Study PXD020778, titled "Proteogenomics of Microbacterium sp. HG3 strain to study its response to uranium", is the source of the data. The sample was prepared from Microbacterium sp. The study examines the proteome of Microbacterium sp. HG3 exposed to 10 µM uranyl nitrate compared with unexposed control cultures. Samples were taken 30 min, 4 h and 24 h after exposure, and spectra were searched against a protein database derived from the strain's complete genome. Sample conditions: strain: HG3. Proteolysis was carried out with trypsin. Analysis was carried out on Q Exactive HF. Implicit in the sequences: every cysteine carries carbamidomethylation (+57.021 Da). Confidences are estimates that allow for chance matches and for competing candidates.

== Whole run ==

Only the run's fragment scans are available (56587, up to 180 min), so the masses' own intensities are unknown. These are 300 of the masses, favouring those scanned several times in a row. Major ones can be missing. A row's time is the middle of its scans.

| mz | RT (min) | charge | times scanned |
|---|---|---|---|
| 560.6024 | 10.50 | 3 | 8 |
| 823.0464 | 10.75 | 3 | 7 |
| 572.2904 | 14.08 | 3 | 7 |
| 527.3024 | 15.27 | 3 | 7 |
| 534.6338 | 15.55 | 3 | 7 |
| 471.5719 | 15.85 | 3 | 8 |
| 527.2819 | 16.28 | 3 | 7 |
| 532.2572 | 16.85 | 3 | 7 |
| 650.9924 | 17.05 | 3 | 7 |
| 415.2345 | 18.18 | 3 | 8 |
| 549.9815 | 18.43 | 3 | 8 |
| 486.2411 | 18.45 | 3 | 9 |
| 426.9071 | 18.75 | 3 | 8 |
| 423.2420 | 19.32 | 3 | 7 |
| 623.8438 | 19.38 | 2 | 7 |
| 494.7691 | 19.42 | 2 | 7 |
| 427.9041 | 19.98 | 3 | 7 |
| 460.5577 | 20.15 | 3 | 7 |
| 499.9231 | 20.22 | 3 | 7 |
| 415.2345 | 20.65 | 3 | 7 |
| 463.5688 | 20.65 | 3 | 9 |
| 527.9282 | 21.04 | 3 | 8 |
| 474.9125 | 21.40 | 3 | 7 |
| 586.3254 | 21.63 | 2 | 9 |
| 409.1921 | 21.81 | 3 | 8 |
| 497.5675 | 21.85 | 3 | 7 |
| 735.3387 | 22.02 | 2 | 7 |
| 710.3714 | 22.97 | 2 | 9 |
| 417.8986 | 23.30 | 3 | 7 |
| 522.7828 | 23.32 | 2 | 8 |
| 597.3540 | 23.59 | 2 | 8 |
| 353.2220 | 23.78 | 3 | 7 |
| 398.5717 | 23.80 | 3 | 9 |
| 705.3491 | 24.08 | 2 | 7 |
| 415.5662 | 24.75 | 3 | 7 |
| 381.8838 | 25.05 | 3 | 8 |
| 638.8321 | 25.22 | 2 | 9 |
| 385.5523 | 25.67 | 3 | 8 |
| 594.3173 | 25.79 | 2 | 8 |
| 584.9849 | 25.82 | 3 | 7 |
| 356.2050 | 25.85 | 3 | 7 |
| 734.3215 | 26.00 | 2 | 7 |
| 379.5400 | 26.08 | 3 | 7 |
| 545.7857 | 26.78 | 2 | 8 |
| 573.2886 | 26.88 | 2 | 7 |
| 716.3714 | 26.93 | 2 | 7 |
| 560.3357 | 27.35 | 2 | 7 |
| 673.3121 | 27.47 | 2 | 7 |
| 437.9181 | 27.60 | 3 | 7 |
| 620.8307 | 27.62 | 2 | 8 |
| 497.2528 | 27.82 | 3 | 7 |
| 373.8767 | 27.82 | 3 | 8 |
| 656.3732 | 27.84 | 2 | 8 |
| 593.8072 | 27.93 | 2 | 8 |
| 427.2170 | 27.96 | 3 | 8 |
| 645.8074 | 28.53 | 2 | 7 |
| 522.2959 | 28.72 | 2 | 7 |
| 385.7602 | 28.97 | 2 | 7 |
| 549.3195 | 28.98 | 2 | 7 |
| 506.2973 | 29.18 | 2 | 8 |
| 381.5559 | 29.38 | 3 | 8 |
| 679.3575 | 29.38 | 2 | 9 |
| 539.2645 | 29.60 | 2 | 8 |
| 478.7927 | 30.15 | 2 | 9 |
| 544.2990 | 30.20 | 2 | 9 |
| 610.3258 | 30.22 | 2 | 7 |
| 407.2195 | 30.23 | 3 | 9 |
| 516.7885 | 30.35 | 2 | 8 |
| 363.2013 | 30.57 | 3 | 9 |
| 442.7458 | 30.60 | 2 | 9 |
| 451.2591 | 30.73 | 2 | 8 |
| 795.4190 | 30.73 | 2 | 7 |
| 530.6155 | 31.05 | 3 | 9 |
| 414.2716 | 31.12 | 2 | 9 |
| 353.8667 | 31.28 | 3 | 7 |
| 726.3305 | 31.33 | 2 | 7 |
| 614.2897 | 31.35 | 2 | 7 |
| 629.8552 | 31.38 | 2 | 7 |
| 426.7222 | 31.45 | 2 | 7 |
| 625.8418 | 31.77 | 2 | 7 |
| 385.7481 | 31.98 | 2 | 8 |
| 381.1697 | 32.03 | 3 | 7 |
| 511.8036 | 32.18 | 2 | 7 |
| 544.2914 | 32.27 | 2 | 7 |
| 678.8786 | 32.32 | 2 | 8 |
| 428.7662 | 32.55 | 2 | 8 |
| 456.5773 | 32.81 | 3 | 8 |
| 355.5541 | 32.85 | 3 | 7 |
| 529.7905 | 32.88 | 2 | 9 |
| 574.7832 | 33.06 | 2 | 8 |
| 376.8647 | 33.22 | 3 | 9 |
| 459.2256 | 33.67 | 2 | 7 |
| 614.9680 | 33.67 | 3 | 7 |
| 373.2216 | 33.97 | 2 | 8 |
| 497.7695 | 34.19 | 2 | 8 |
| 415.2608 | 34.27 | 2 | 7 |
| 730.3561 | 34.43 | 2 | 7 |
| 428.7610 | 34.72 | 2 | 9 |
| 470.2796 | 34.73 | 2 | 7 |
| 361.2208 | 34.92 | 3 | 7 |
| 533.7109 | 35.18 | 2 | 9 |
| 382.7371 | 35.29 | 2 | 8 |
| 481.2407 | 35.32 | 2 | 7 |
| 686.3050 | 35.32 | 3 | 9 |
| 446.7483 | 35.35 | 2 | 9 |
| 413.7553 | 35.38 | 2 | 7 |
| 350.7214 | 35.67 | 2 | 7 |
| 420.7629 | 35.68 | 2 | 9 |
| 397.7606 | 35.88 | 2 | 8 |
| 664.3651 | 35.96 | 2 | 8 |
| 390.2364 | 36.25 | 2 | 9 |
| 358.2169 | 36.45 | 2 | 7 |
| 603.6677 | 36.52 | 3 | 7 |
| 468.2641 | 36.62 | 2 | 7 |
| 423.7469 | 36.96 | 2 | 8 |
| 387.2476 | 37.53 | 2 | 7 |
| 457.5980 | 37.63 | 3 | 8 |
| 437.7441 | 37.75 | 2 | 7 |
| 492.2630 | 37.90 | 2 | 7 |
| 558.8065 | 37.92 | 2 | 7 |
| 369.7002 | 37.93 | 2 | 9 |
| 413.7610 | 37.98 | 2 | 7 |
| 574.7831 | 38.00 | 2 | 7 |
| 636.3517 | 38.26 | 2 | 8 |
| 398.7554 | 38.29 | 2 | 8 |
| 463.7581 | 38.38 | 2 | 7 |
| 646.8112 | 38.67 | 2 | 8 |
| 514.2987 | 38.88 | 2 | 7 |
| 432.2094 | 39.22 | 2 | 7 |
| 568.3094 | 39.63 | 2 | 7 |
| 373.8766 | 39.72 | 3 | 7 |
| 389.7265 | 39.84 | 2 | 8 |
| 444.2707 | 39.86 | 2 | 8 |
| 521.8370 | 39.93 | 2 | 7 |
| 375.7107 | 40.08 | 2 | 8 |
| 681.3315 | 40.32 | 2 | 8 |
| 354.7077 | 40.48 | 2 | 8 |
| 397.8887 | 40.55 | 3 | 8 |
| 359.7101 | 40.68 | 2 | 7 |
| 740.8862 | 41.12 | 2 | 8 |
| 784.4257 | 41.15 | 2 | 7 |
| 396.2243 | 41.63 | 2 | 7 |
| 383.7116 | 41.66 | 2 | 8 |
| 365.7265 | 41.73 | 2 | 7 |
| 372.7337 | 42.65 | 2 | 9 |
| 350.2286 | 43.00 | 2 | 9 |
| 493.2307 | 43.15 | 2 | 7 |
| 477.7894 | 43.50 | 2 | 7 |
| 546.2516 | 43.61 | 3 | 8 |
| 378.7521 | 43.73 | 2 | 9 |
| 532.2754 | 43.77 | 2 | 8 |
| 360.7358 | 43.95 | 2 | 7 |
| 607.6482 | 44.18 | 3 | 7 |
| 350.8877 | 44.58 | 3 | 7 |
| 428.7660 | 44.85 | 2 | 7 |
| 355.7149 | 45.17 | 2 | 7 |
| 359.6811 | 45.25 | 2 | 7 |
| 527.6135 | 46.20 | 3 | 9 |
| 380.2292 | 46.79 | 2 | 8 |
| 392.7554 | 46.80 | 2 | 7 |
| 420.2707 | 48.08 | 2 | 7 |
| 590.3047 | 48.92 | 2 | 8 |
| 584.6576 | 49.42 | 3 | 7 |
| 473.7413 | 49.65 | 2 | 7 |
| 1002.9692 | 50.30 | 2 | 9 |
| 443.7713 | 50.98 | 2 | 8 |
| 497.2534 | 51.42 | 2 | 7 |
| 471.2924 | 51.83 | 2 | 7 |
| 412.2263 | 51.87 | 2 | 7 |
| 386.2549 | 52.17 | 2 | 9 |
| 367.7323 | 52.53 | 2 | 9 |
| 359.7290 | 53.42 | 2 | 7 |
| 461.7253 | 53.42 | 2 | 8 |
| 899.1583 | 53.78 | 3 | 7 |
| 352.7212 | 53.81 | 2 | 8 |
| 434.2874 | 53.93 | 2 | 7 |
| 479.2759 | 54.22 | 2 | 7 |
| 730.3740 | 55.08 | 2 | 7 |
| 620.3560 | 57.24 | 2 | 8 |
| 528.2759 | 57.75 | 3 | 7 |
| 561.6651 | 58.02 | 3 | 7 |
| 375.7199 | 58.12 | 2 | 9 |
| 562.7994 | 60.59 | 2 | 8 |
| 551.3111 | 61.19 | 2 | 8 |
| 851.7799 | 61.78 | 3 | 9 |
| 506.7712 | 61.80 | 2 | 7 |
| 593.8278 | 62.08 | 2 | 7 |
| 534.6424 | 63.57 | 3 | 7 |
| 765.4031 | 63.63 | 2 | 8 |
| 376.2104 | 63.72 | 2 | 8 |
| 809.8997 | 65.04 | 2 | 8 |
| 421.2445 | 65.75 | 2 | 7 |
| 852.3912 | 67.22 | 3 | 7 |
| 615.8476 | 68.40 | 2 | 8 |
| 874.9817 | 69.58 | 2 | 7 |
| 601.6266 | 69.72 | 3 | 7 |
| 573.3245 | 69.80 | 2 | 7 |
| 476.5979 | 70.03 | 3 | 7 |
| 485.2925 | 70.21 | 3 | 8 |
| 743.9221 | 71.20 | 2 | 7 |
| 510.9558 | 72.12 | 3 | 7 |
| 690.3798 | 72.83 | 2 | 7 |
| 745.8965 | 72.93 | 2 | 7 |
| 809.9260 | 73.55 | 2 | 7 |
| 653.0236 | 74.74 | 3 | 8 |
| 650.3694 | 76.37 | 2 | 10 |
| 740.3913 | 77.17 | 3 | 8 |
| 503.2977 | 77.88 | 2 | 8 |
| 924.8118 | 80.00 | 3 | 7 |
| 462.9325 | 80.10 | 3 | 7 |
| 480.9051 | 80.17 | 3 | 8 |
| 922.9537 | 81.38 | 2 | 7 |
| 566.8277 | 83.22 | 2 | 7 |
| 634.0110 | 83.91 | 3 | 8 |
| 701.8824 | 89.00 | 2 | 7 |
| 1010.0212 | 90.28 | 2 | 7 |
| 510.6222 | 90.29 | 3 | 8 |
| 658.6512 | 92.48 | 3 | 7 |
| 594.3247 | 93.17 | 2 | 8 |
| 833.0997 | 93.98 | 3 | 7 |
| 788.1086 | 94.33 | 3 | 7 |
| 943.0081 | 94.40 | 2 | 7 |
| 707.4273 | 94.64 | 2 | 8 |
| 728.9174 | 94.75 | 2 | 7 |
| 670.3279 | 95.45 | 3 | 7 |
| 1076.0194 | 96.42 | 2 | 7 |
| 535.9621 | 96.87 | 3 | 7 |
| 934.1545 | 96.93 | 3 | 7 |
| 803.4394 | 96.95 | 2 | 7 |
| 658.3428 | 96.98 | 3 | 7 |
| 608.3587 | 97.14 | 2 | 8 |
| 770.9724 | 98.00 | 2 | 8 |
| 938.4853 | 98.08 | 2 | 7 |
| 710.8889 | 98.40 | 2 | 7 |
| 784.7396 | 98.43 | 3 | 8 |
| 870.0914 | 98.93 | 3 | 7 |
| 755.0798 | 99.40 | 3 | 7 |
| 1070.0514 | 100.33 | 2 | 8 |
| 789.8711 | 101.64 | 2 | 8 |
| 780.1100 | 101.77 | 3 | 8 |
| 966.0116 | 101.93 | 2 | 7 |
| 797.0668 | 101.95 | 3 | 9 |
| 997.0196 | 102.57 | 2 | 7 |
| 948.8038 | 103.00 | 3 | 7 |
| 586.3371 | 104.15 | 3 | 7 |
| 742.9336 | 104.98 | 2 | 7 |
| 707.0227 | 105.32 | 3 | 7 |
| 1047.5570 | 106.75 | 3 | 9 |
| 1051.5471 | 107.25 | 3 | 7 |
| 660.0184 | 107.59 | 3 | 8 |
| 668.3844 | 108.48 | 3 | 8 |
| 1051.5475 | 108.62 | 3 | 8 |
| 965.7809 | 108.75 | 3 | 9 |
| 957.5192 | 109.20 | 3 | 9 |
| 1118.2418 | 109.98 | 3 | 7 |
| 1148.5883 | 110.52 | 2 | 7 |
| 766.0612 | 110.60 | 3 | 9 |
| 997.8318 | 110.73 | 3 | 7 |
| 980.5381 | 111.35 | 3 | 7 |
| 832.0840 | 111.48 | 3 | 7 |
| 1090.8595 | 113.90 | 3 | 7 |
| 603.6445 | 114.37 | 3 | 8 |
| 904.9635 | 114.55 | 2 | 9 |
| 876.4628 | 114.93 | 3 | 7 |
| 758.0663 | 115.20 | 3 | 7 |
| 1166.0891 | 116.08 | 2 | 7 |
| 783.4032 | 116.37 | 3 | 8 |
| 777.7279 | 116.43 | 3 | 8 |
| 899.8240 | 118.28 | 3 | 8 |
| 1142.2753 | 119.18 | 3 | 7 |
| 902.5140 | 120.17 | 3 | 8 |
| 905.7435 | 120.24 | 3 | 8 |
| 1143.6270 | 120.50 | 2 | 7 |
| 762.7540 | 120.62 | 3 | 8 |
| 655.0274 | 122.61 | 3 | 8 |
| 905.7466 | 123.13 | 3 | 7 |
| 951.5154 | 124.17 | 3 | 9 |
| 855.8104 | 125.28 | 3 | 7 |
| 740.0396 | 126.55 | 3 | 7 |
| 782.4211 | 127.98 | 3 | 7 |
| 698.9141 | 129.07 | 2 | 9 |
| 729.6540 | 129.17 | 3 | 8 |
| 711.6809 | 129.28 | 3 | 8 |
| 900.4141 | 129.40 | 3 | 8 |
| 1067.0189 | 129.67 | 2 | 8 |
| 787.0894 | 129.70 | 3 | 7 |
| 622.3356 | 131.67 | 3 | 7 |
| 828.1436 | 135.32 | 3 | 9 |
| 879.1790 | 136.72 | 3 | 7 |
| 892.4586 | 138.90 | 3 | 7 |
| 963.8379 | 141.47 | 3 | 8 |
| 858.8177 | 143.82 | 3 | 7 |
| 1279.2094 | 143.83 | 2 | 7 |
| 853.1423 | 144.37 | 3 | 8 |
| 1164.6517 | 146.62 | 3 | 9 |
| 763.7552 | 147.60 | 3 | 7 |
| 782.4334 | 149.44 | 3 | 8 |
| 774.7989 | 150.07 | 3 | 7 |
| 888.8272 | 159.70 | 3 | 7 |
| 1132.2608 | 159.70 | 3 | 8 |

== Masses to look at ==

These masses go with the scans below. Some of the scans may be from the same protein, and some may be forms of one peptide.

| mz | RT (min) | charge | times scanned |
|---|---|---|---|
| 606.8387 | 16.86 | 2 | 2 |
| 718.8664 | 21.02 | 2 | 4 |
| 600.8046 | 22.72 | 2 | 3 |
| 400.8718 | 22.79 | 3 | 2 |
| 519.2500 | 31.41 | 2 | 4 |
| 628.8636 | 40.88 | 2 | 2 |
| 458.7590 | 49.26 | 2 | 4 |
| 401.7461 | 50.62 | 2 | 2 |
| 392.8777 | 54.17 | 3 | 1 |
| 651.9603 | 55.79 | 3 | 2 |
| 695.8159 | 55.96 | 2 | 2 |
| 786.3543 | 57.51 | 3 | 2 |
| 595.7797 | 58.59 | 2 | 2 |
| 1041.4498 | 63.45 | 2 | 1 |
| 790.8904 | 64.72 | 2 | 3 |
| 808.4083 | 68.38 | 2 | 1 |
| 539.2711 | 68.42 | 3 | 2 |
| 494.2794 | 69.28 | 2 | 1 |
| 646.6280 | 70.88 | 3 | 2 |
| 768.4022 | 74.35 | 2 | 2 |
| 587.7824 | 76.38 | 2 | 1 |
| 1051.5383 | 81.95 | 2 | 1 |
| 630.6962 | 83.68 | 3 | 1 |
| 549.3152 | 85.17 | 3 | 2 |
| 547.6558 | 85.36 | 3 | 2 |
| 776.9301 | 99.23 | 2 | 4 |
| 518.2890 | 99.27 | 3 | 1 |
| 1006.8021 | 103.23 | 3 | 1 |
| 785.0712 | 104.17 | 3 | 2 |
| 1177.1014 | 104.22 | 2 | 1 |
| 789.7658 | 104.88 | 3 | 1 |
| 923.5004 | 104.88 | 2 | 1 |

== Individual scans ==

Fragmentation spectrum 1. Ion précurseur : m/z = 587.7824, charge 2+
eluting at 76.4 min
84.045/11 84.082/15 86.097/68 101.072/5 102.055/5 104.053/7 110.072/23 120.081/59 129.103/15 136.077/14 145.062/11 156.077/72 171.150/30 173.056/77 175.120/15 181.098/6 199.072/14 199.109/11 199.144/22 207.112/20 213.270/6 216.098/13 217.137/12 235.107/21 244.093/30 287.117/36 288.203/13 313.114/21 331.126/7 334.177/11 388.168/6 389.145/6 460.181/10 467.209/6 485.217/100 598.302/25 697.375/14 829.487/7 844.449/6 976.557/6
Matched peaks: 156.077 -> y1 +H, 287.117 -> y2 +M, 388.168 -> y3 +T, 485.217 -> y4 +P, 598.302 -> y5 +I, 697.375 -> y6 +V, 173.056 -> b2 +DG, 244.093 -> b3 +A, 331.126 -> b4 +S, 467.209 -> y4-H2O, 313.114 -> b4-H2O, 460.181 -> b5-H2O, 145.062 -> a2, 216.098 -> a3, 181.098 -> int(PT-H2O), 199.109 -> int(PT), 207.112 -> int(SF-CO), 235.107 -> int(SF), 334.177 -> int(SFV), 86.097 -> imm. L/I, 104.053 -> imm. M, 110.072 -> imm. H, 120.081 -> imm. F
Best candidate: DGASFVIPTMH, 99%
From: methylmalonate-semialdehyde dehydrogenase (CoA acylating) (F6W70_01650, A0AAD3ZZ49, Microbacterium maritypicum)

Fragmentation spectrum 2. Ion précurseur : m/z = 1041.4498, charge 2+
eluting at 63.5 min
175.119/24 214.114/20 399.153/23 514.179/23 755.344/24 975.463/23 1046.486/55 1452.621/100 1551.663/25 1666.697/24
Matched peaks: 175.119 -> y1 +R, 755.344 -> y7, 1046.486 -> y10 +AGY, 1452.621 -> y14, 1551.663 -> y15 +V, 1666.697 -> y16 +D, 399.153 -> b4-NH3, 514.179 -> b5-NH3
Best candidate: QTDADVGSFDAGYGSAYMAR, 90%
From: 1,4-dihydroxy-2-naphthoyl-CoA synthase (NMQ05_03820, A0ACD4B834, Microbacterium maritypicum)

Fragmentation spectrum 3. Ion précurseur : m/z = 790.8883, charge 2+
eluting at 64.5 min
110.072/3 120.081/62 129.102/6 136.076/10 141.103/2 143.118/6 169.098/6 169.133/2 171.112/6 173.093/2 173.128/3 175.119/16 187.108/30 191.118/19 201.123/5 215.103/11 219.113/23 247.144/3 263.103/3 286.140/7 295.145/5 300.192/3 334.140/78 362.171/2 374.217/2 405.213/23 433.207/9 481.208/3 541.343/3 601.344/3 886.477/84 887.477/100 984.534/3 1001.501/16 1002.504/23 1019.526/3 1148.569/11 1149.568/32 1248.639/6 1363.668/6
Matched peaks: 175.119 -> y1 +R, 374.217 -> y3 +QA, 601.344 -> y6 +GAV, 886.477 -> y9 +PST, 1001.501 -> y10 +D, 1148.569 -> y11 +F, 219.113 -> b2 +FA, 334.140 -> b3 +D, 433.207 -> b4 +V, 191.118 -> a2, 405.213 -> a4, 143.118 -> int(AV-CO), 171.112 -> int(AV), 187.108 -> int(DV-CO), 215.103 -> int(DV), 247.144 -> int(VF), 263.103 -> int(FD), 286.140 -> int(ADV), 362.171 -> int(DVF), 120.081 -> imm. F
Best candidate: FADVFDPSTGAVQAR, 99%
From: methylmalonate-semialdehyde dehydrogenase (CoA acylating) (F6W70_01650, A0AAD3ZZ49, Microbacterium maritypicum)

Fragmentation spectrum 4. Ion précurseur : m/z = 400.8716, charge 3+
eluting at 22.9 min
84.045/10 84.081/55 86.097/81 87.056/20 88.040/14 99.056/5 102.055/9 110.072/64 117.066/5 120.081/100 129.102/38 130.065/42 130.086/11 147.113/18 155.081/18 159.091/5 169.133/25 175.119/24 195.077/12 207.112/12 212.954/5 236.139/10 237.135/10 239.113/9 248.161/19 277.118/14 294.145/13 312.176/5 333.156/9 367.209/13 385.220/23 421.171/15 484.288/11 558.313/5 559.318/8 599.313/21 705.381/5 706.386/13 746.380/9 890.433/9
Matched peaks: 147.113 -> y1 +K, 248.161 -> y2 +T, 385.220 -> y3 +H, 484.288 -> y4 +V, 599.313 -> y5 +D, 746.380 -> y6 +F, 890.433 -> y8 +GS, 129.102 -> y1-H2O, 130.086 -> y1-NH3, 367.209 -> y3-H2O, 195.077 -> b2-NH3, 294.145 -> b3-NH3, 87.056 -> a1, 237.135 -> int(VH), 239.113 -> int(HT), 84.081 -> imm. K-NH3, 88.040 -> imm. D, 110.072 -> imm. H, 120.081 -> imm. F
Best candidate: NPVGSFDVHTK, 99%

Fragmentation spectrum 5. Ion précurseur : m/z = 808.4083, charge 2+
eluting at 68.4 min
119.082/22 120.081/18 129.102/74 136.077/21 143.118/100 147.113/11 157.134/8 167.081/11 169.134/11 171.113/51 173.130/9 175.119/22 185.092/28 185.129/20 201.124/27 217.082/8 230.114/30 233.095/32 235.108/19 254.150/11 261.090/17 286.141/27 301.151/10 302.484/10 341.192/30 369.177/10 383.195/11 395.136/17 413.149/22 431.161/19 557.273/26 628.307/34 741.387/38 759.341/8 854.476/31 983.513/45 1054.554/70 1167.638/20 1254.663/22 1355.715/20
Matched peaks: 147.113 -> y1 +K, 341.192 -> y3 +HG, 557.273 -> y5 +SE, 628.307 -> y6 +A, 741.387 -> y7 +L, 854.476 -> y8 +L, 983.513 -> y9 +E, 1054.554 -> y10 +A, 1167.638 -> y11 +L, 1254.663 -> y12 +S, 1355.715 -> y13 +T, 261.090 -> b2 +EM, 129.102 -> y1-H2O, 431.161 -> b4-H2O, 233.095 -> a2, 157.134 -> int(LA-CO), 173.130 -> int(SL-CO), 185.129 -> int(LA), 201.124 -> int(SL), 217.082 -> int(SE)
Best candidate: EMTSLAELLASEHGK, 90%
From: methylmalonate-semialdehyde dehydrogenase (CoA acylating) (F6W70_01650, A0AAD3ZZ49, Microbacterium maritypicum)

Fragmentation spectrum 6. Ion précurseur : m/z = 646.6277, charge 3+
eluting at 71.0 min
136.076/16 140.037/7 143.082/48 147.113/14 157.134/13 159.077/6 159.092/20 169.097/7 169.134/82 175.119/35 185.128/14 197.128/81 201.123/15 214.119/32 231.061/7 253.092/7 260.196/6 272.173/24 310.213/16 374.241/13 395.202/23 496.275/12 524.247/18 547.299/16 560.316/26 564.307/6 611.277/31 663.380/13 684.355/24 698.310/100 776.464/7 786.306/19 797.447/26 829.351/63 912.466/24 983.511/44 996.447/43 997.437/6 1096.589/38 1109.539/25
Matched peaks: 175.119 -> y1 +R, 395.202 -> y3 +GY, 524.247 -> y4 +E, 611.277 -> y5 +S, 698.310 -> y6 +S, 829.351 -> y7 +M, 996.447 -> b9, 1109.539 -> b10 +L, 136.076 -> imm. Y
Best candidate: LPHDVGFDDLMSSEGYR, 90%

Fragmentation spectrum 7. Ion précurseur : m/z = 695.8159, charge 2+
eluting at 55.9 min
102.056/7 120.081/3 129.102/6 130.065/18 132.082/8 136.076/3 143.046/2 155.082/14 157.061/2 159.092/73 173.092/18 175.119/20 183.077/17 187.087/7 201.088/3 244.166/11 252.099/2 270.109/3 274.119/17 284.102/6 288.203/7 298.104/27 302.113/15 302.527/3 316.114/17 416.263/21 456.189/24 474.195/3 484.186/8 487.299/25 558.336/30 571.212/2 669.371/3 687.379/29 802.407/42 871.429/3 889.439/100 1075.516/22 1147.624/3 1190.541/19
Matched peaks: 175.119 -> y1 +R, 288.203 -> y2 +L, 416.263 -> y4 +GA, 487.299 -> y5 +A, 558.336 -> y6 +A, 687.379 -> y7 +E, 802.407 -> y8 +D, 889.439 -> y9 +S, 1075.516 -> y10 +W, 1190.541 -> y11 +D, 201.088 -> b2 +EA, 316.114 -> b3 +D, 669.371 -> y7-H2O, 871.429 -> y9-H2O, 183.077 -> b2-H2O, 298.104 -> b3-H2O, 484.186 -> b4-H2O, 571.212 -> b5-H2O, 102.056 -> a1, 173.092 -> a2, 274.119 -> int(WS), 302.113 -> int(DW), 159.092 -> imm. W
Best candidate: EADWSDEAAGALR, 99%

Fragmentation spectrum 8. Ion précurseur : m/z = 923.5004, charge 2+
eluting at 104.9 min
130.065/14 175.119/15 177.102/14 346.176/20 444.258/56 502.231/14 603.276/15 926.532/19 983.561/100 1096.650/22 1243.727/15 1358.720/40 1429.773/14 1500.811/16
Matched peaks: 175.119 -> y1 +R, 444.258 -> y4 +PAT, 926.532 -> y9, 983.561 -> y10 +G, 1096.650 -> y11 +I, 1243.727 -> y12 +F, 1358.720 -> y13 +D, 1429.773 -> y14 +A, 1500.811 -> y15 +A, 346.176 -> b3 +TPF, 603.276 -> b6 +AAD, 502.231 -> int(PFAAD)
Best candidate: TPFAADFIGAANLLPATR, 99%
From: ABC-type quaternary amine transporter (F6W70_16980, A0AAD3ZXP1, Microbacterium maritypicum)

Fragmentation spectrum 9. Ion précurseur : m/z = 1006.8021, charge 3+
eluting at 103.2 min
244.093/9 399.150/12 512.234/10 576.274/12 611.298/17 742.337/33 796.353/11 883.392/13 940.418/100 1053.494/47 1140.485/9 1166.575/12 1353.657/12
Matched peaks: 576.274 -> y6, 796.353 -> y8 +GY, 883.392 -> y9 +S, 940.418 -> y10 +G, 1053.494 -> y11 +I, 1166.575 -> y12 +L, 399.150 -> b3 +NHM[Oxidation], 512.234 -> b4 +I, 611.298 -> b5 +V, 742.337 -> b6 +M, 1140.485 -> b10, 244.093 -> int(DQ)
Best candidate: NHM[Oxidation]IVMPDADLDQAVDALIGSGYGSAGER, 90%
From: methylmalonate-semialdehyde dehydrogenase (CoA acylating) (F6W70_01650, A0AAD3ZZ49, Microbacterium maritypicum)

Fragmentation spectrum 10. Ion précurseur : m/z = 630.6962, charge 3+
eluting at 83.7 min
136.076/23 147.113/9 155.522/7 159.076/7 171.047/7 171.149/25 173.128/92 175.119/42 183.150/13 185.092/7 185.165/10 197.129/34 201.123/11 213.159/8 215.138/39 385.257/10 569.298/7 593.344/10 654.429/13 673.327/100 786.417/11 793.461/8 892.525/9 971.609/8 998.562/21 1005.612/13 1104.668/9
Matched peaks: 175.119 -> y1 +R, 673.327 -> y6, 786.417 -> y7 +L, 998.562 -> y9 +IV, 201.123 -> b2 +SL, 793.461 -> b8, 892.525 -> b9 +V, 1005.612 -> b10 +I, 1104.668 -> b11 +V, 173.128 -> a2, 159.076 -> int(GT), 185.165 -> int(LV-CO), 197.129 -> int(TL-H2O), 213.159 -> int(LV), 215.138 -> int(TL)
Best candidate: SLGATLHLVIVLPNEGTR, 90%

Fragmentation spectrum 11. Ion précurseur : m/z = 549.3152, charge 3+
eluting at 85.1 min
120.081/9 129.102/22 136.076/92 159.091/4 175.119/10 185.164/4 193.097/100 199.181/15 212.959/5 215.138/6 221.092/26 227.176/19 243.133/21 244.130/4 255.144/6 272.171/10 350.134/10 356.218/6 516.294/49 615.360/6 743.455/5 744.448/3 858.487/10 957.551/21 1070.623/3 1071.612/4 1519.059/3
Matched peaks: 175.119 -> y1 +R, 272.171 -> y2 +P, 516.294 -> y4 +PF, 615.360 -> y5 +V, 743.455 -> y6 +K, 858.487 -> y7 +D, 957.551 -> y8 +V, 1070.623 -> y9 +I, 221.092 -> b2 +GY, 350.134 -> b3 +E, 255.144 -> y2-NH3, 193.097 -> a2, 199.181 -> int(LL-CO), 215.138 -> int(EL-CO), 227.176 -> int(LL), 243.133 -> int(EL), 244.130 -> int(DK), 356.218 -> int(ELL), 120.081 -> imm. F, 136.076 -> imm. Y
Best candidate: GYELLIVDKVPFPR, 99%
From: UDP-N-acetylglucosamine--N-acetylmuramyl-(Pentapeptide) pyrophosphoryl-undecaprenol N-acetylglucosamine transferase (NMQ05_07175, A0ACD4BA64, Microbacterium maritypicum)

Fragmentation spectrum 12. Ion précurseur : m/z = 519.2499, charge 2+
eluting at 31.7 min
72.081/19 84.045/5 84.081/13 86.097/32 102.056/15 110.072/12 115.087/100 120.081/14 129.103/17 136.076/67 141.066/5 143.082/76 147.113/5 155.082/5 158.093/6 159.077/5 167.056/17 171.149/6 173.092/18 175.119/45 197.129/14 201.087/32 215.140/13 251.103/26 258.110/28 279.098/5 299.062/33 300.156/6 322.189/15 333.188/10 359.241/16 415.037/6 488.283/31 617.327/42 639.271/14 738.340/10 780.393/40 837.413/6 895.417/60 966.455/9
Matched peaks: 175.119 -> y1 +R, 359.241 -> y3 +AL, 488.283 -> y4 +E, 617.327 -> y5 +E, 780.393 -> y6 +Y, 895.417 -> y7 +D, 966.455 -> y8 +A, 143.082 -> b2 +AA, 258.110 -> b3 +D, 158.093 -> y1-NH3, 115.087 -> a2, 173.092 -> int(EA-CO), 201.087 -> int(EA), 251.103 -> int(DY-CO), 279.098 -> int(DY), 84.045 -> imm. E-H2O, 86.097 -> imm. L/I, 102.056 -> imm. E, 136.076 -> imm. Y
Best candidate: AADYEEALR, 99%
From: methylmalonate-semialdehyde dehydrogenase (CoA acylating) (F6W70_01650, A0AAD3ZZ49, Microbacterium maritypicum)

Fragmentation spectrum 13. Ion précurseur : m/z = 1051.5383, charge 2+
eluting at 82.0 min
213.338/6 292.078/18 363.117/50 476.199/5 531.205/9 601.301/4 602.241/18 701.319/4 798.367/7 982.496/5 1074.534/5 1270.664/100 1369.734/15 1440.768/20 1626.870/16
Matched peaks: 1074.534 -> y11, 1270.664 -> y13 +PV, 1369.734 -> y14 +V, 1440.768 -> y15 +A, 1626.870 -> y17 +SV, 292.078 -> b2 +CM, 363.117 -> b3 +A, 476.199 -> b4 +I
Best candidate: CMAISVAVPVGQETADALAAK, 90%
From: methylmalonate-semialdehyde dehydrogenase (CoA acylating) (F6W70_01650, A0AAD3ZZ49, Microbacterium maritypicum)

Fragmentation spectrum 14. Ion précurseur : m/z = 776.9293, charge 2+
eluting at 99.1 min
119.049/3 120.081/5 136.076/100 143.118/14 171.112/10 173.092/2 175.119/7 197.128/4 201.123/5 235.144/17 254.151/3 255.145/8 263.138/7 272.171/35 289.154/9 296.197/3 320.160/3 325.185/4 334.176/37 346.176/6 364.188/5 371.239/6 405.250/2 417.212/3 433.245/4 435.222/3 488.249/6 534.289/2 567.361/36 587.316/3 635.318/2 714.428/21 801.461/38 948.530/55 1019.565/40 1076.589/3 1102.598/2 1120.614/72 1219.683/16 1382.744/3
Matched peaks: 175.119 -> y1 +R, 272.171 -> y2 +P, 371.239 -> y3 +V, 567.361 -> y5 +PV, 714.428 -> y6 +F, 801.461 -> y7 +S, 948.530 -> y8 +F, 1019.565 -> y9 +A, 1120.614 -> y10 +T, 1219.683 -> y11 +V, 1382.744 -> y12 +Y, 171.112 -> b2 +GI, 334.176 -> b3 +Y, 433.245 -> b4 +V, 534.289 -> b5 +T, 255.145 -> y2-NH3, 1102.598 -> y10-H2O, 587.316 -> b6-H2O, 143.118 -> a2, 405.250 -> a4, 173.092 -> int(TA), 197.128 -> int(PV), 201.123 -> int(VT), 235.144 -> int(YV-CO), 263.138 -> int(YV), 296.197 -> int(PVV), 320.160 -> int(TAF), 346.176 -> int(YVT-H2O), 364.188 -> int(YVT), 435.222 -> int(YVTA), 120.081 -> imm. F, 136.076 -> imm. Y
Best candidate: GIYVTAFSFPVVPR, 99%

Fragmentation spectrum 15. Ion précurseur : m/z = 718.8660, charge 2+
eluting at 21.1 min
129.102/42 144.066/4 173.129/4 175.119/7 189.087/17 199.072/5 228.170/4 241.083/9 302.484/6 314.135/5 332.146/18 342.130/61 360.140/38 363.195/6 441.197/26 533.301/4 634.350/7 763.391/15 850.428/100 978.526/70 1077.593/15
Matched peaks: 175.119 -> y1 +R, 363.195 -> y3 +ST, 533.301 -> y5 +AV, 634.350 -> y6 +T, 763.391 -> y7 +E, 850.428 -> y8 +S, 978.526 -> y9 +K, 1077.593 -> y10 +V, 144.066 -> b1 +[Acetyl]-T, 360.140 -> b3 +DT, 241.083 -> b2-H2O, 342.130 -> b3-H2O, 441.197 -> b4-H2O, 332.146 -> a3, 189.087 -> int(ST), 228.170 -> int(VK)
Best candidate: [Acetyl]-TDTVKSETAVSTR, 99%

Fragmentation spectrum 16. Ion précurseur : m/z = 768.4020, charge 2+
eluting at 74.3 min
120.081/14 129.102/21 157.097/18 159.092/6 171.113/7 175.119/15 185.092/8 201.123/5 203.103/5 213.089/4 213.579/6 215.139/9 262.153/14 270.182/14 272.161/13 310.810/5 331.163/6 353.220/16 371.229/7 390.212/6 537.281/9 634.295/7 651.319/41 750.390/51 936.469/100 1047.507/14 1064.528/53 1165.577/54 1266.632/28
Matched peaks: 175.119 -> y1 +R, 262.153 -> y2 +S, 390.212 -> y3 +Q, 537.281 -> y4 +F, 651.319 -> y5 +N, 750.390 -> y6 +V, 936.469 -> y7 +W, 1064.528 -> y8 +Q, 1165.577 -> y9 +T, 1266.632 -> y10 +T, 157.097 -> b2 +VG, 270.182 -> b3 +L, 371.229 -> b4 +T, 634.295 -> y5-NH3, 1047.507 -> y8-NH3, 353.220 -> b4-H2O, 129.102 -> a2, 171.113 -> int(GL), 185.092 -> int(TT-H2O), 203.103 -> int(TT), 215.139 -> int(LT), 272.161 -> int(GLT), 331.163 -> int(TTQ), 120.081 -> imm. F, 159.092 -> imm. W
Best candidate: VGLTTQWVNFQSR, 99%
From: GNAT family N-acetyltransferase (NMQ05_12890, A0ACD4B3J4, Microbacterium maritypicum)

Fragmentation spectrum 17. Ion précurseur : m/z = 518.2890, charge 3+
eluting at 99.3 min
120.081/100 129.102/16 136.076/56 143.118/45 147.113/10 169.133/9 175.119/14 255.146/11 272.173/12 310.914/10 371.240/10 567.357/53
The same neutral mass as scan 14, at another charge and at about the same time. Shared peaks include that scan's y1, y2, y3 and y5.
Matched peaks: 175.119 -> y1 +R, 272.173 -> y2 +P, 371.240 -> y3 +V, 567.357 -> y5 +PV, 255.146 -> y2-NH3, 143.118 -> a2, 120.081 -> imm. F, 136.076 -> imm. Y
Best candidate: GIYVTAFSFPVVPR, 90%

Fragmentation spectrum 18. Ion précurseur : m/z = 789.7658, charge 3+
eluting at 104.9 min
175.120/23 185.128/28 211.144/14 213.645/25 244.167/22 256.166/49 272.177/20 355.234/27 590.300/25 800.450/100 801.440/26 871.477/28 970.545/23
Matched peaks: 175.120 -> y1 +R, 590.300 -> y5, 871.477 -> y8 +APL, 970.545 -> y9 +V, 185.128 -> b2 +IA, 256.166 -> b3 +A, 355.234 -> b4 +V, 211.144 -> int(PL)
Best candidate: IAAVIVEASAANMGVVAPLPGFNR, 90%

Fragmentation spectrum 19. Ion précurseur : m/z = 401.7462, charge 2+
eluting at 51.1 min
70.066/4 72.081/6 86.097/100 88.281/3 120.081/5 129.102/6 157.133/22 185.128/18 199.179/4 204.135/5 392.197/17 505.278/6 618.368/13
Matched peaks: 204.135 -> y2 +GK, 392.197 -> y4 +GM, 505.278 -> y5 +I, 618.368 -> y6 +I, 185.128 -> b2 +LA, 129.102 -> y1-H2O, 157.133 -> a2, 86.097 -> imm. L/I
Best candidate: LAIIGMGK, 99%

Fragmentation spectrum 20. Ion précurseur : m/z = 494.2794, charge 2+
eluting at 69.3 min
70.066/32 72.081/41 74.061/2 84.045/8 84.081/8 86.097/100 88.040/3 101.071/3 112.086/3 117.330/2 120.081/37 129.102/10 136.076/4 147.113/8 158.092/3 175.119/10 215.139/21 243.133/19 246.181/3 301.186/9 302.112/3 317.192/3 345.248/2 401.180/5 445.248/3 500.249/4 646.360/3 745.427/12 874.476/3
Matched peaks: 147.113 -> y1 +K, 246.181 -> y2 +V, 345.248 -> y3 +V, 646.360 -> y5 +WD, 745.427 -> y6 +V, 874.476 -> y7 +E, 243.133 -> b2 +IE, 129.102 -> y1-H2O, 215.139 -> a2, 302.112 -> int(WD), 401.180 -> int(VWD), 500.249 -> int(VWDV), 72.081 -> imm. V, 84.045 -> imm. E-H2O, 84.081 -> imm. K-NH3, 86.097 -> imm. L/I, 88.040 -> imm. D
Best candidate: IEVWDVVK, 99%

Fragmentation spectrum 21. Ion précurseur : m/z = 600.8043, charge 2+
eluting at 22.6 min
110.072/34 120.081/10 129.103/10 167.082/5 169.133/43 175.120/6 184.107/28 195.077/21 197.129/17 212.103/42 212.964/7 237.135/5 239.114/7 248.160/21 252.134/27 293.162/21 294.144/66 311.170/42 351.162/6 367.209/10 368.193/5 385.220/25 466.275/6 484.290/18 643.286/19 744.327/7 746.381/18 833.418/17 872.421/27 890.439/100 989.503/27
Same neutral mass as scan 4, in a different charge state and at about the same time. The peaks in common include that scan's y2, y3, y4, y6 and y8.
Matched peaks: 248.160 -> y2 +TK, 385.220 -> y3 +H, 484.290 -> y4 +V, 746.381 -> y6 +FD, 833.418 -> y7 +S, 890.439 -> y8 +G, 989.503 -> y9 +V, 212.103 -> b2 +NP, 311.170 -> b3 +V, 368.193 -> b4 +G, 129.103 -> y1-H2O, 367.209 -> y3-H2O, 466.275 -> y4-H2O, 872.421 -> y8-H2O, 195.077 -> b2-NH3, 293.162 -> b3-H2O, 294.144 -> b3-NH3, 351.162 -> b4-NH3, 184.107 -> a2, 169.133 -> int(PV-CO), 197.129 -> int(PV), 237.135 -> int(VH), 239.114 -> int(HT), 110.072 -> imm. H, 120.081 -> imm. F
Best candidate: NPVGSFDVHTK, 99%

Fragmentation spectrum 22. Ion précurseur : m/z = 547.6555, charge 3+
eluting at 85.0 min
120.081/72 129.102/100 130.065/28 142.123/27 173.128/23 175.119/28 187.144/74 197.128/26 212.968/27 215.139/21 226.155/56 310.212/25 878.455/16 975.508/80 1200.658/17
Matched peaks: 175.119 -> y1 +R, 878.455 -> y7, 975.508 -> y8 +P, 1200.658 -> y10 +PK, 215.139 -> b2 +LT, 197.128 -> b2-H2O, 310.212 -> b3-H2O, 187.144 -> a2, 226.155 -> int(PK), 120.081 -> imm. F
Best candidate: LTILPKPPWFVSSR, 90%

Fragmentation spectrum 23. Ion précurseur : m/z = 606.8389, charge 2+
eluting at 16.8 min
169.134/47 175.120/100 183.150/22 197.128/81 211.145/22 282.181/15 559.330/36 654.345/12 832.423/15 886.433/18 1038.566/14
Matched peaks: 175.120 -> y1 +R, 559.330 -> y4 +EVR, 832.423 -> y7 +SAD, 197.128 -> b2 +VP, 654.345 -> b7, 1038.566 -> b10 +EVR, 886.433 -> y8-NH3, 169.134 -> a2, 183.150 -> int(PL-CO), 211.145 -> int(PL), 282.181 -> int(PLA)
Best candidate: VPLASADEVRR, 90%
From: methylmalonate-semialdehyde dehydrogenase (CoA acylating) (F6W70_01650, A0AAD3ZZ49, Microbacterium maritypicum)

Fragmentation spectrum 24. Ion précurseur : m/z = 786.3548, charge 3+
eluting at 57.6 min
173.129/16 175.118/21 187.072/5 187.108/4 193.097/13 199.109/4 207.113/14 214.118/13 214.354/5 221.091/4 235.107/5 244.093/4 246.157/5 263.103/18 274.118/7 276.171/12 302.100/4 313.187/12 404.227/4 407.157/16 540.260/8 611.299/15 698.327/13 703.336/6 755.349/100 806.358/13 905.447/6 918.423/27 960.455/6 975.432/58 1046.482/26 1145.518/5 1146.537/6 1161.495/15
Relative to scan 2, this peptide measures about 275.16 Da heavier. Recurring here: scan 2's y1, y7 and y10.
Matched peaks: 175.118 -> y1 +R, 246.157 -> y2 +A, 540.260 -> y4 +YM, 611.299 -> y5 +A, 698.327 -> y6 +S, 755.349 -> y7 +G, 918.423 -> y8 +Y, 975.432 -> y9 +G, 1046.482 -> y10 +A, 1161.495 -> y11 +D, 276.171 -> b2 +FK, 404.227 -> b3 +Q, 806.358 -> b7, 905.447 -> b8 +V, 187.072 -> int(DA), 193.097 -> int(GY-CO), 207.113 -> int(SF-CO), 221.091 -> int(GY), 235.107 -> int(SF), 244.093 -> int(DAG), 263.103 -> int(FD), 302.100 -> int(DAD), 407.157 -> int(GSFD)
Best candidate: FKQTDADVGSFDAGYGSAYMAR, 99%
From: 1,4-dihydroxy-2-naphthoyl-CoA synthase (NMQ05_03820, A0ACD4B834, Microbacterium maritypicum)

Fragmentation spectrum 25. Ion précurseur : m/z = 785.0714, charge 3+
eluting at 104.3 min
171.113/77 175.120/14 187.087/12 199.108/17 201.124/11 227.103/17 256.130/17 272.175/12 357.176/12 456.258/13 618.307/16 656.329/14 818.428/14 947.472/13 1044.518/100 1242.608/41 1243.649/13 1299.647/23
Matched peaks: 618.307 -> y6, 818.428 -> y8 +SI, 947.472 -> y9 +E, 1044.518 -> y10 +P, 1242.608 -> y12 +PT, 1299.647 -> y13 +G, 171.113 -> b2 +AV, 656.329 -> b7, 199.108 -> int(PT), 201.124 -> int(SI), 227.103 -> int(PE), 256.130 -> int(GPT), 357.176 -> int(DAGL), 456.258 -> int(GLVW)
Best candidate: AVEDAGLVWIGPTPESIDALGDK, 90%

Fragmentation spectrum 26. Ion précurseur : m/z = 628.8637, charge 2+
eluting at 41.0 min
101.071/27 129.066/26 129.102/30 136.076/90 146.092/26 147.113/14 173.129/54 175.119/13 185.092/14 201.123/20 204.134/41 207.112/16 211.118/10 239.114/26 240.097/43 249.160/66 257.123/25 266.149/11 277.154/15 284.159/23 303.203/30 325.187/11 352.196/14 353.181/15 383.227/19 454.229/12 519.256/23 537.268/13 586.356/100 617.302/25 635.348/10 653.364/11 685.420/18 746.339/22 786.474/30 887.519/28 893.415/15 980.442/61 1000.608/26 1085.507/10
Matched peaks: 147.113 -> y1 +K, 204.134 -> y2 +G, 303.203 -> y3 +V, 586.356 -> y6 +PSV, 685.420 -> y7 +V, 786.474 -> y8 +T, 887.519 -> y9 +T, 1000.608 -> y10 +L, 257.123 -> b2 +QQ, 129.102 -> y1-H2O, 239.114 -> b2-H2O, 240.097 -> b2-NH3, 352.196 -> b3-H2O, 353.181 -> b3-NH3, 454.229 -> b4-NH3, 653.364 -> b6-H2O, 101.071 -> a1, 173.129 -> int(TV-CO), 185.092 -> int(PS), 201.123 -> int(TV), 266.149 -> int(VPS-H2O), 284.159 -> int(VPS), 383.227 -> int(VPSV)
Best candidate: QQLTTVPSVVGK, 99%
Another precursor seems to contribute: YLSFEGENAAR (2+), giving 175.119 -> y1, 277.154 -> b2, 617.302 -> y6, 746.339 -> y7, 893.415 -> y8, 980.442 -> y9

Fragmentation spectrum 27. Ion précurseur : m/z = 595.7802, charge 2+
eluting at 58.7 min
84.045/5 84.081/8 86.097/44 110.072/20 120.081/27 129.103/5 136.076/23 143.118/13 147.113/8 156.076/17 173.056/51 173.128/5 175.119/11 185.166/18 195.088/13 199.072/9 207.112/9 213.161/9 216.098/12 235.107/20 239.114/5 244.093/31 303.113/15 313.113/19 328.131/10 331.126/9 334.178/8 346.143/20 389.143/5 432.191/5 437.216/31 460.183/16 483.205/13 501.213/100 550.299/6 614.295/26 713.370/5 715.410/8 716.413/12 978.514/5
Against scan 1, this peptide measures about 16.00 Da heavier. Recurring here: scan 1's b2, b3, b4 and y1. Shifted by that mass: that scan's y2 to 303.113, y4 to 501.213, y5 to 614.295, y6 to 713.370.
Matched peaks: 156.076 -> y1 +H, 303.113 -> y2 +M[Oxidation], 501.213 -> y4 +PT, 614.295 -> y5 +I, 713.370 -> y6 +V, 173.056 -> b2 +DG, 244.093 -> b3 +A, 331.126 -> b4 +S, 239.114 -> y2-CH4SO, 437.216 -> y4-CH4SO, 483.205 -> y4-H2O, 550.299 -> y5-CH4SO, 313.113 -> b4-H2O, 460.183 -> b5-H2O, 216.098 -> a3, 185.166 -> int(VI-CO), 207.112 -> int(SF-CO), 213.161 -> int(VI), 235.107 -> int(SF), 328.131 -> int(PTM[Oxidation]-H2O), 334.178 -> int(SFV), 346.143 -> int(PTM[Oxidation]), 86.097 -> imm. L/I, 110.072 -> imm. H, 120.081 -> imm. F
Best candidate: DGASFVIPTM[Oxidation]H, 99%
From: methylmalonate-semialdehyde dehydrogenase (CoA acylating) (F6W70_01650, A0AAD3ZZ49, Microbacterium maritypicum)

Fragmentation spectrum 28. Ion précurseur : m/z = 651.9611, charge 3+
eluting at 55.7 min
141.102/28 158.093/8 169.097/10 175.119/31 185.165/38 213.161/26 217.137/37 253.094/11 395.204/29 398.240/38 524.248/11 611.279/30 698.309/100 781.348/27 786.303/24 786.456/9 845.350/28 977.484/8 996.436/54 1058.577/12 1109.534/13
Compared with scan 6, the neutral mass is about 16.00 Da heavier. The peaks in common include scan 6's b9, b10, y1, y3, y4, y5 and y6. Moved by the same mass: that scan's y7 to 845.350.
Matched peaks: 175.119 -> y1 +R, 395.204 -> y3 +GY, 524.248 -> y4 +E, 611.279 -> y5 +S, 698.309 -> y6 +S, 845.350 -> y7 +M[Oxidation], 996.436 -> b9, 1109.534 -> b10 +L, 158.093 -> y1-NH3, 781.348 -> y7-CH4SO, 253.094 -> int(HD)
Best candidate: LPHDVGFDDLM[Oxidation]SSEGYR, 90%

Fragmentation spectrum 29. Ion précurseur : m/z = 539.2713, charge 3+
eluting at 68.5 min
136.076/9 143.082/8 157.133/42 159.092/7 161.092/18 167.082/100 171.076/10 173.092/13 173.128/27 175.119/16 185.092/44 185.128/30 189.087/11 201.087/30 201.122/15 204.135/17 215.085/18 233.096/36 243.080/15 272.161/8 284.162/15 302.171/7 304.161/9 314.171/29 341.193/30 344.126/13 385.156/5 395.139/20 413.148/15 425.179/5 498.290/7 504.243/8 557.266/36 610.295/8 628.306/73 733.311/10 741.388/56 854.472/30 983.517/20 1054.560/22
Same neutral mass as scan 5, in a different charge state and at about the same time. The peaks in common include that scan's y3, y5, y6, y7, y8, y9 and y10.
Matched peaks: 204.135 -> y2 +GK, 341.193 -> y3 +H, 557.266 -> y5 +SE, 628.306 -> y6 +A, 741.388 -> y7 +L, 854.472 -> y8 +L, 983.517 -> y9 +E, 1054.560 -> y10 +A, 610.295 -> y6-H2O, 243.080 -> b2-H2O, 344.126 -> b3-H2O, 233.096 -> a2, 157.133 -> int(LA-CO), 161.092 -> int(TS-CO), 171.076 -> int(TS-H2O), 173.092 -> int(AE-CO), 173.128 -> int(SL-CO), 185.128 -> int(LA), 189.087 -> int(TS), 201.087 -> int(AE), 201.122 -> int(SL), 272.161 -> int(SLA), 284.162 -> int(TSL-H2O), 302.171 -> int(TSL), 314.171 -> int(LAE), 425.179 -> int(ASEH)
Best candidate: EMTSLAELLASEHGK, 99%
From: methylmalonate-semialdehyde dehydrogenase (CoA acylating) (F6W70_01650, A0AAD3ZZ49, Microbacterium maritypicum)

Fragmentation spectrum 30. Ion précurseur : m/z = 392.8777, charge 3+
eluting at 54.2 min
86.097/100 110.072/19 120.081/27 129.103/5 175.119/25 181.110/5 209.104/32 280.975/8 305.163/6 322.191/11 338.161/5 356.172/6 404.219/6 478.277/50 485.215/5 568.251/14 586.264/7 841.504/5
Matched peaks: 175.119 -> y1 +R, 322.191 -> y2 +F, 478.277 -> y4 +GV, 209.104 -> b2 +HA, 356.172 -> b3 +F, 485.215 -> b4 +E, 586.264 -> b5 +T, 305.163 -> y2-NH3, 338.161 -> b3-H2O, 568.251 -> b5-H2O, 181.110 -> a2, 86.097 -> imm. L/I, 110.072 -> imm. H, 120.081 -> imm. F
Best candidate: HAFETLGVFR, 99%
From: GNAT family N-acetyltransferase (NMQ05_12890, A0ACD4B3J4, Microbacterium maritypicum)

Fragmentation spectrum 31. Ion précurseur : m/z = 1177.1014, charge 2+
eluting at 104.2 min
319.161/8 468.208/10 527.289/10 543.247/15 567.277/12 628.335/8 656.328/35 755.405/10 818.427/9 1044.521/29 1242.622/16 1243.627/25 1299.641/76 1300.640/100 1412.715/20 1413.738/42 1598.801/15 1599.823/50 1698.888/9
Same neutral mass as scan 25, in a different charge state and at about the same time. Recurring here: scan 25's b7, y8, y10, y12 and y13.
Matched peaks: 319.161 -> y3 +GDK, 818.427 -> y8, 1044.521 -> y10 +PE, 1242.622 -> y12 +PT, 1299.641 -> y13 +G, 1412.715 -> y14 +I, 1598.801 -> y15 +W, 543.247 -> b6, 656.328 -> b7 +L, 755.405 -> b8 +V, 468.208 -> b5-H2O, 628.335 -> a7, 1300.640 -> y13 iso1
Best candidate: AVEDAGLVWIGPTPESIDALGDK, 90%

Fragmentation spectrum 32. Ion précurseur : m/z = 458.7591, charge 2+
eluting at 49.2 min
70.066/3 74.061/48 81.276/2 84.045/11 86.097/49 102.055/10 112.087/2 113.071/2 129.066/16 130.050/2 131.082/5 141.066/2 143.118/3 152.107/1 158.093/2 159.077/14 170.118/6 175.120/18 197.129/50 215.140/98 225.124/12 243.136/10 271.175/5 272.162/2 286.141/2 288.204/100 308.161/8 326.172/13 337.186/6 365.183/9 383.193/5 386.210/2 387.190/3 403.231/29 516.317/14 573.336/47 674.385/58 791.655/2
Matched peaks: 175.120 -> y1 +R, 288.204 -> y2 +L, 403.231 -> y3 +D, 516.317 -> y4 +L, 573.336 -> y5 +G, 674.385 -> y6 +T, 243.136 -> b2 +EI, 158.093 -> y1-NH3, 271.175 -> y2-NH3, 225.124 -> b2-H2O, 326.172 -> b3-H2O, 383.193 -> b4-H2O, 102.055 -> a1, 215.140 -> a2, 131.082 -> int(TG-CO), 141.066 -> int(TG-H2O), 159.077 -> int(TG), 272.162 -> int(ITG), 286.141 -> int(GLD), 387.190 -> int(TGLD), 74.061 -> imm. T, 84.045 -> imm. E-H2O, 86.097 -> imm. L/I, 112.087 -> imm. R-NH3
Best candidate: EITGLDLR, 99%

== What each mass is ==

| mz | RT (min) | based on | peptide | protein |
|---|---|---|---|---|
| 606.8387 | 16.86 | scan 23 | VPLASADEVRR | methylmalonate-semialdehyde dehydrogenase (CoA acylating) (A0AAD3ZZ49) |
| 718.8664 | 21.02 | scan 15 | [Acetyl]-TDTVKSETAVSTR | - |
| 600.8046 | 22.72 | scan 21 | NPVGSFDVHTK | - |
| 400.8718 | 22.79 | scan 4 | NPVGSFDVHTK | - |
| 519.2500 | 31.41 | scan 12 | AADYEEALR | methylmalonate-semialdehyde dehydrogenase (CoA acylating) (A0AAD3ZZ49) |
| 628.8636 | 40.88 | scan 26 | QQLTTVPSVVGK | - |
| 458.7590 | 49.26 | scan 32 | EITGLDLR | - |
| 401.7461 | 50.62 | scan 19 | LAIIGMGK | - |
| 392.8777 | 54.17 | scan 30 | HAFETLGVFR | GNAT family N-acetyltransferase (A0ACD4B3J4) |
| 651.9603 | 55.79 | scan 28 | LPHDVGFDDLM[Oxidation]SSEGYR | - |
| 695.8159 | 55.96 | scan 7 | EADWSDEAAGALR | - |
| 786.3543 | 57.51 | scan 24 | FKQTDADVGSFDAGYGSAYMAR | 1,4-dihydroxy-2-naphthoyl-CoA synthase (A0ACD4B834) |
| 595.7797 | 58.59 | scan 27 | DGASFVIPTM[Oxidation]H | methylmalonate-semialdehyde dehydrogenase (CoA acylating) (A0AAD3ZZ49) |
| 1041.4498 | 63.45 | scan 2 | QTDADVGSFDAGYGSAYMAR | 1,4-dihydroxy-2-naphthoyl-CoA synthase (A0ACD4B834) |
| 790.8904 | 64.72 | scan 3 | FADVFDPSTGAVQAR | methylmalonate-semialdehyde dehydrogenase (CoA acylating) (A0AAD3ZZ49) |
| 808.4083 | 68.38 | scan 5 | EMTSLAELLASEHGK | methylmalonate-semialdehyde dehydrogenase (CoA acylating) (A0AAD3ZZ49) |
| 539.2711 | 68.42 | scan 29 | EMTSLAELLASEHGK | methylmalonate-semialdehyde dehydrogenase (CoA acylating) (A0AAD3ZZ49) |
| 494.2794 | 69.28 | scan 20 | IEVWDVVK | - |
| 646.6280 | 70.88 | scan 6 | LPHDVGFDDLMSSEGYR | - |
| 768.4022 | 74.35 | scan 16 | VGLTTQWVNFQSR | GNAT family N-acetyltransferase (A0ACD4B3J4) |
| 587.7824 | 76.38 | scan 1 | DGASFVIPTMH | methylmalonate-semialdehyde dehydrogenase (CoA acylating) (A0AAD3ZZ49) |
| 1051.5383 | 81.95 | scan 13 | CMAISVAVPVGQETADALAAK | methylmalonate-semialdehyde dehydrogenase (CoA acylating) (A0AAD3ZZ49) |
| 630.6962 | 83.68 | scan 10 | SLGATLHLVIVLPNEGTR | - |
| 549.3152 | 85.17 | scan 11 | GYELLIVDKVPFPR | UDP-N-acetylglucosamine--N-acetylmuramyl-(Pentapeptide) pyrophosphoryl-undecaprenol N-acetylglucosamine transferase (A0ACD4BA64) |
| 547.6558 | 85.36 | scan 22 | LTILPKPPWFVSSR | - |
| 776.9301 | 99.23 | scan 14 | GIYVTAFSFPVVPR | - |
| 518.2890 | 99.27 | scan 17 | GIYVTAFSFPVVPR | - |
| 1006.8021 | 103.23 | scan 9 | NHM[Oxidation]IVMPDADLDQAVDALIGSGYGSAGER | methylmalonate-semialdehyde dehydrogenase (CoA acylating) (A0AAD3ZZ49) |
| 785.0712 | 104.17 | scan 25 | AVEDAGLVWIGPTPESIDALGDK | - |
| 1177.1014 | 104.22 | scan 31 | AVEDAGLVWIGPTPESIDALGDK | - |
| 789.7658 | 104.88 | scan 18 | IAAVIVEASAANMGVVAPLPGFNR | - |
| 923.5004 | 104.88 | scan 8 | TPFAADFIGAANLLPATR | ABC-type quaternary amine transporter (A0AAD3ZXP1) |

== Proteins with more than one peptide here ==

- Scans 1, 3, 5, 9, 12, 13, 23, 27 and 29: 7 peptides of methylmalonate-semialdehyde dehydrogenase (CoA acylating) (F6W70_01650, A0AAD3ZZ49, Microbacterium maritypicum). These scans cover residues 21-46, 80-94, 253-302, 395-403 and 490-500 of its 500 residues.
- Scans 2 and 24: 2 peptides of 1,4-dihydroxy-2-naphthoyl-CoA synthase (NMQ05_03820, A0ACD4B834, Microbacterium maritypicum). These scans cover residues 173-194 of its 306 residues.
- Scans 16 and 30: 2 peptides of GNAT family N-acetyltransferase (NMQ05_12890, A0ACD4B3J4, Microbacterium maritypicum). These scans cover residues 125-147 of its 200 residues.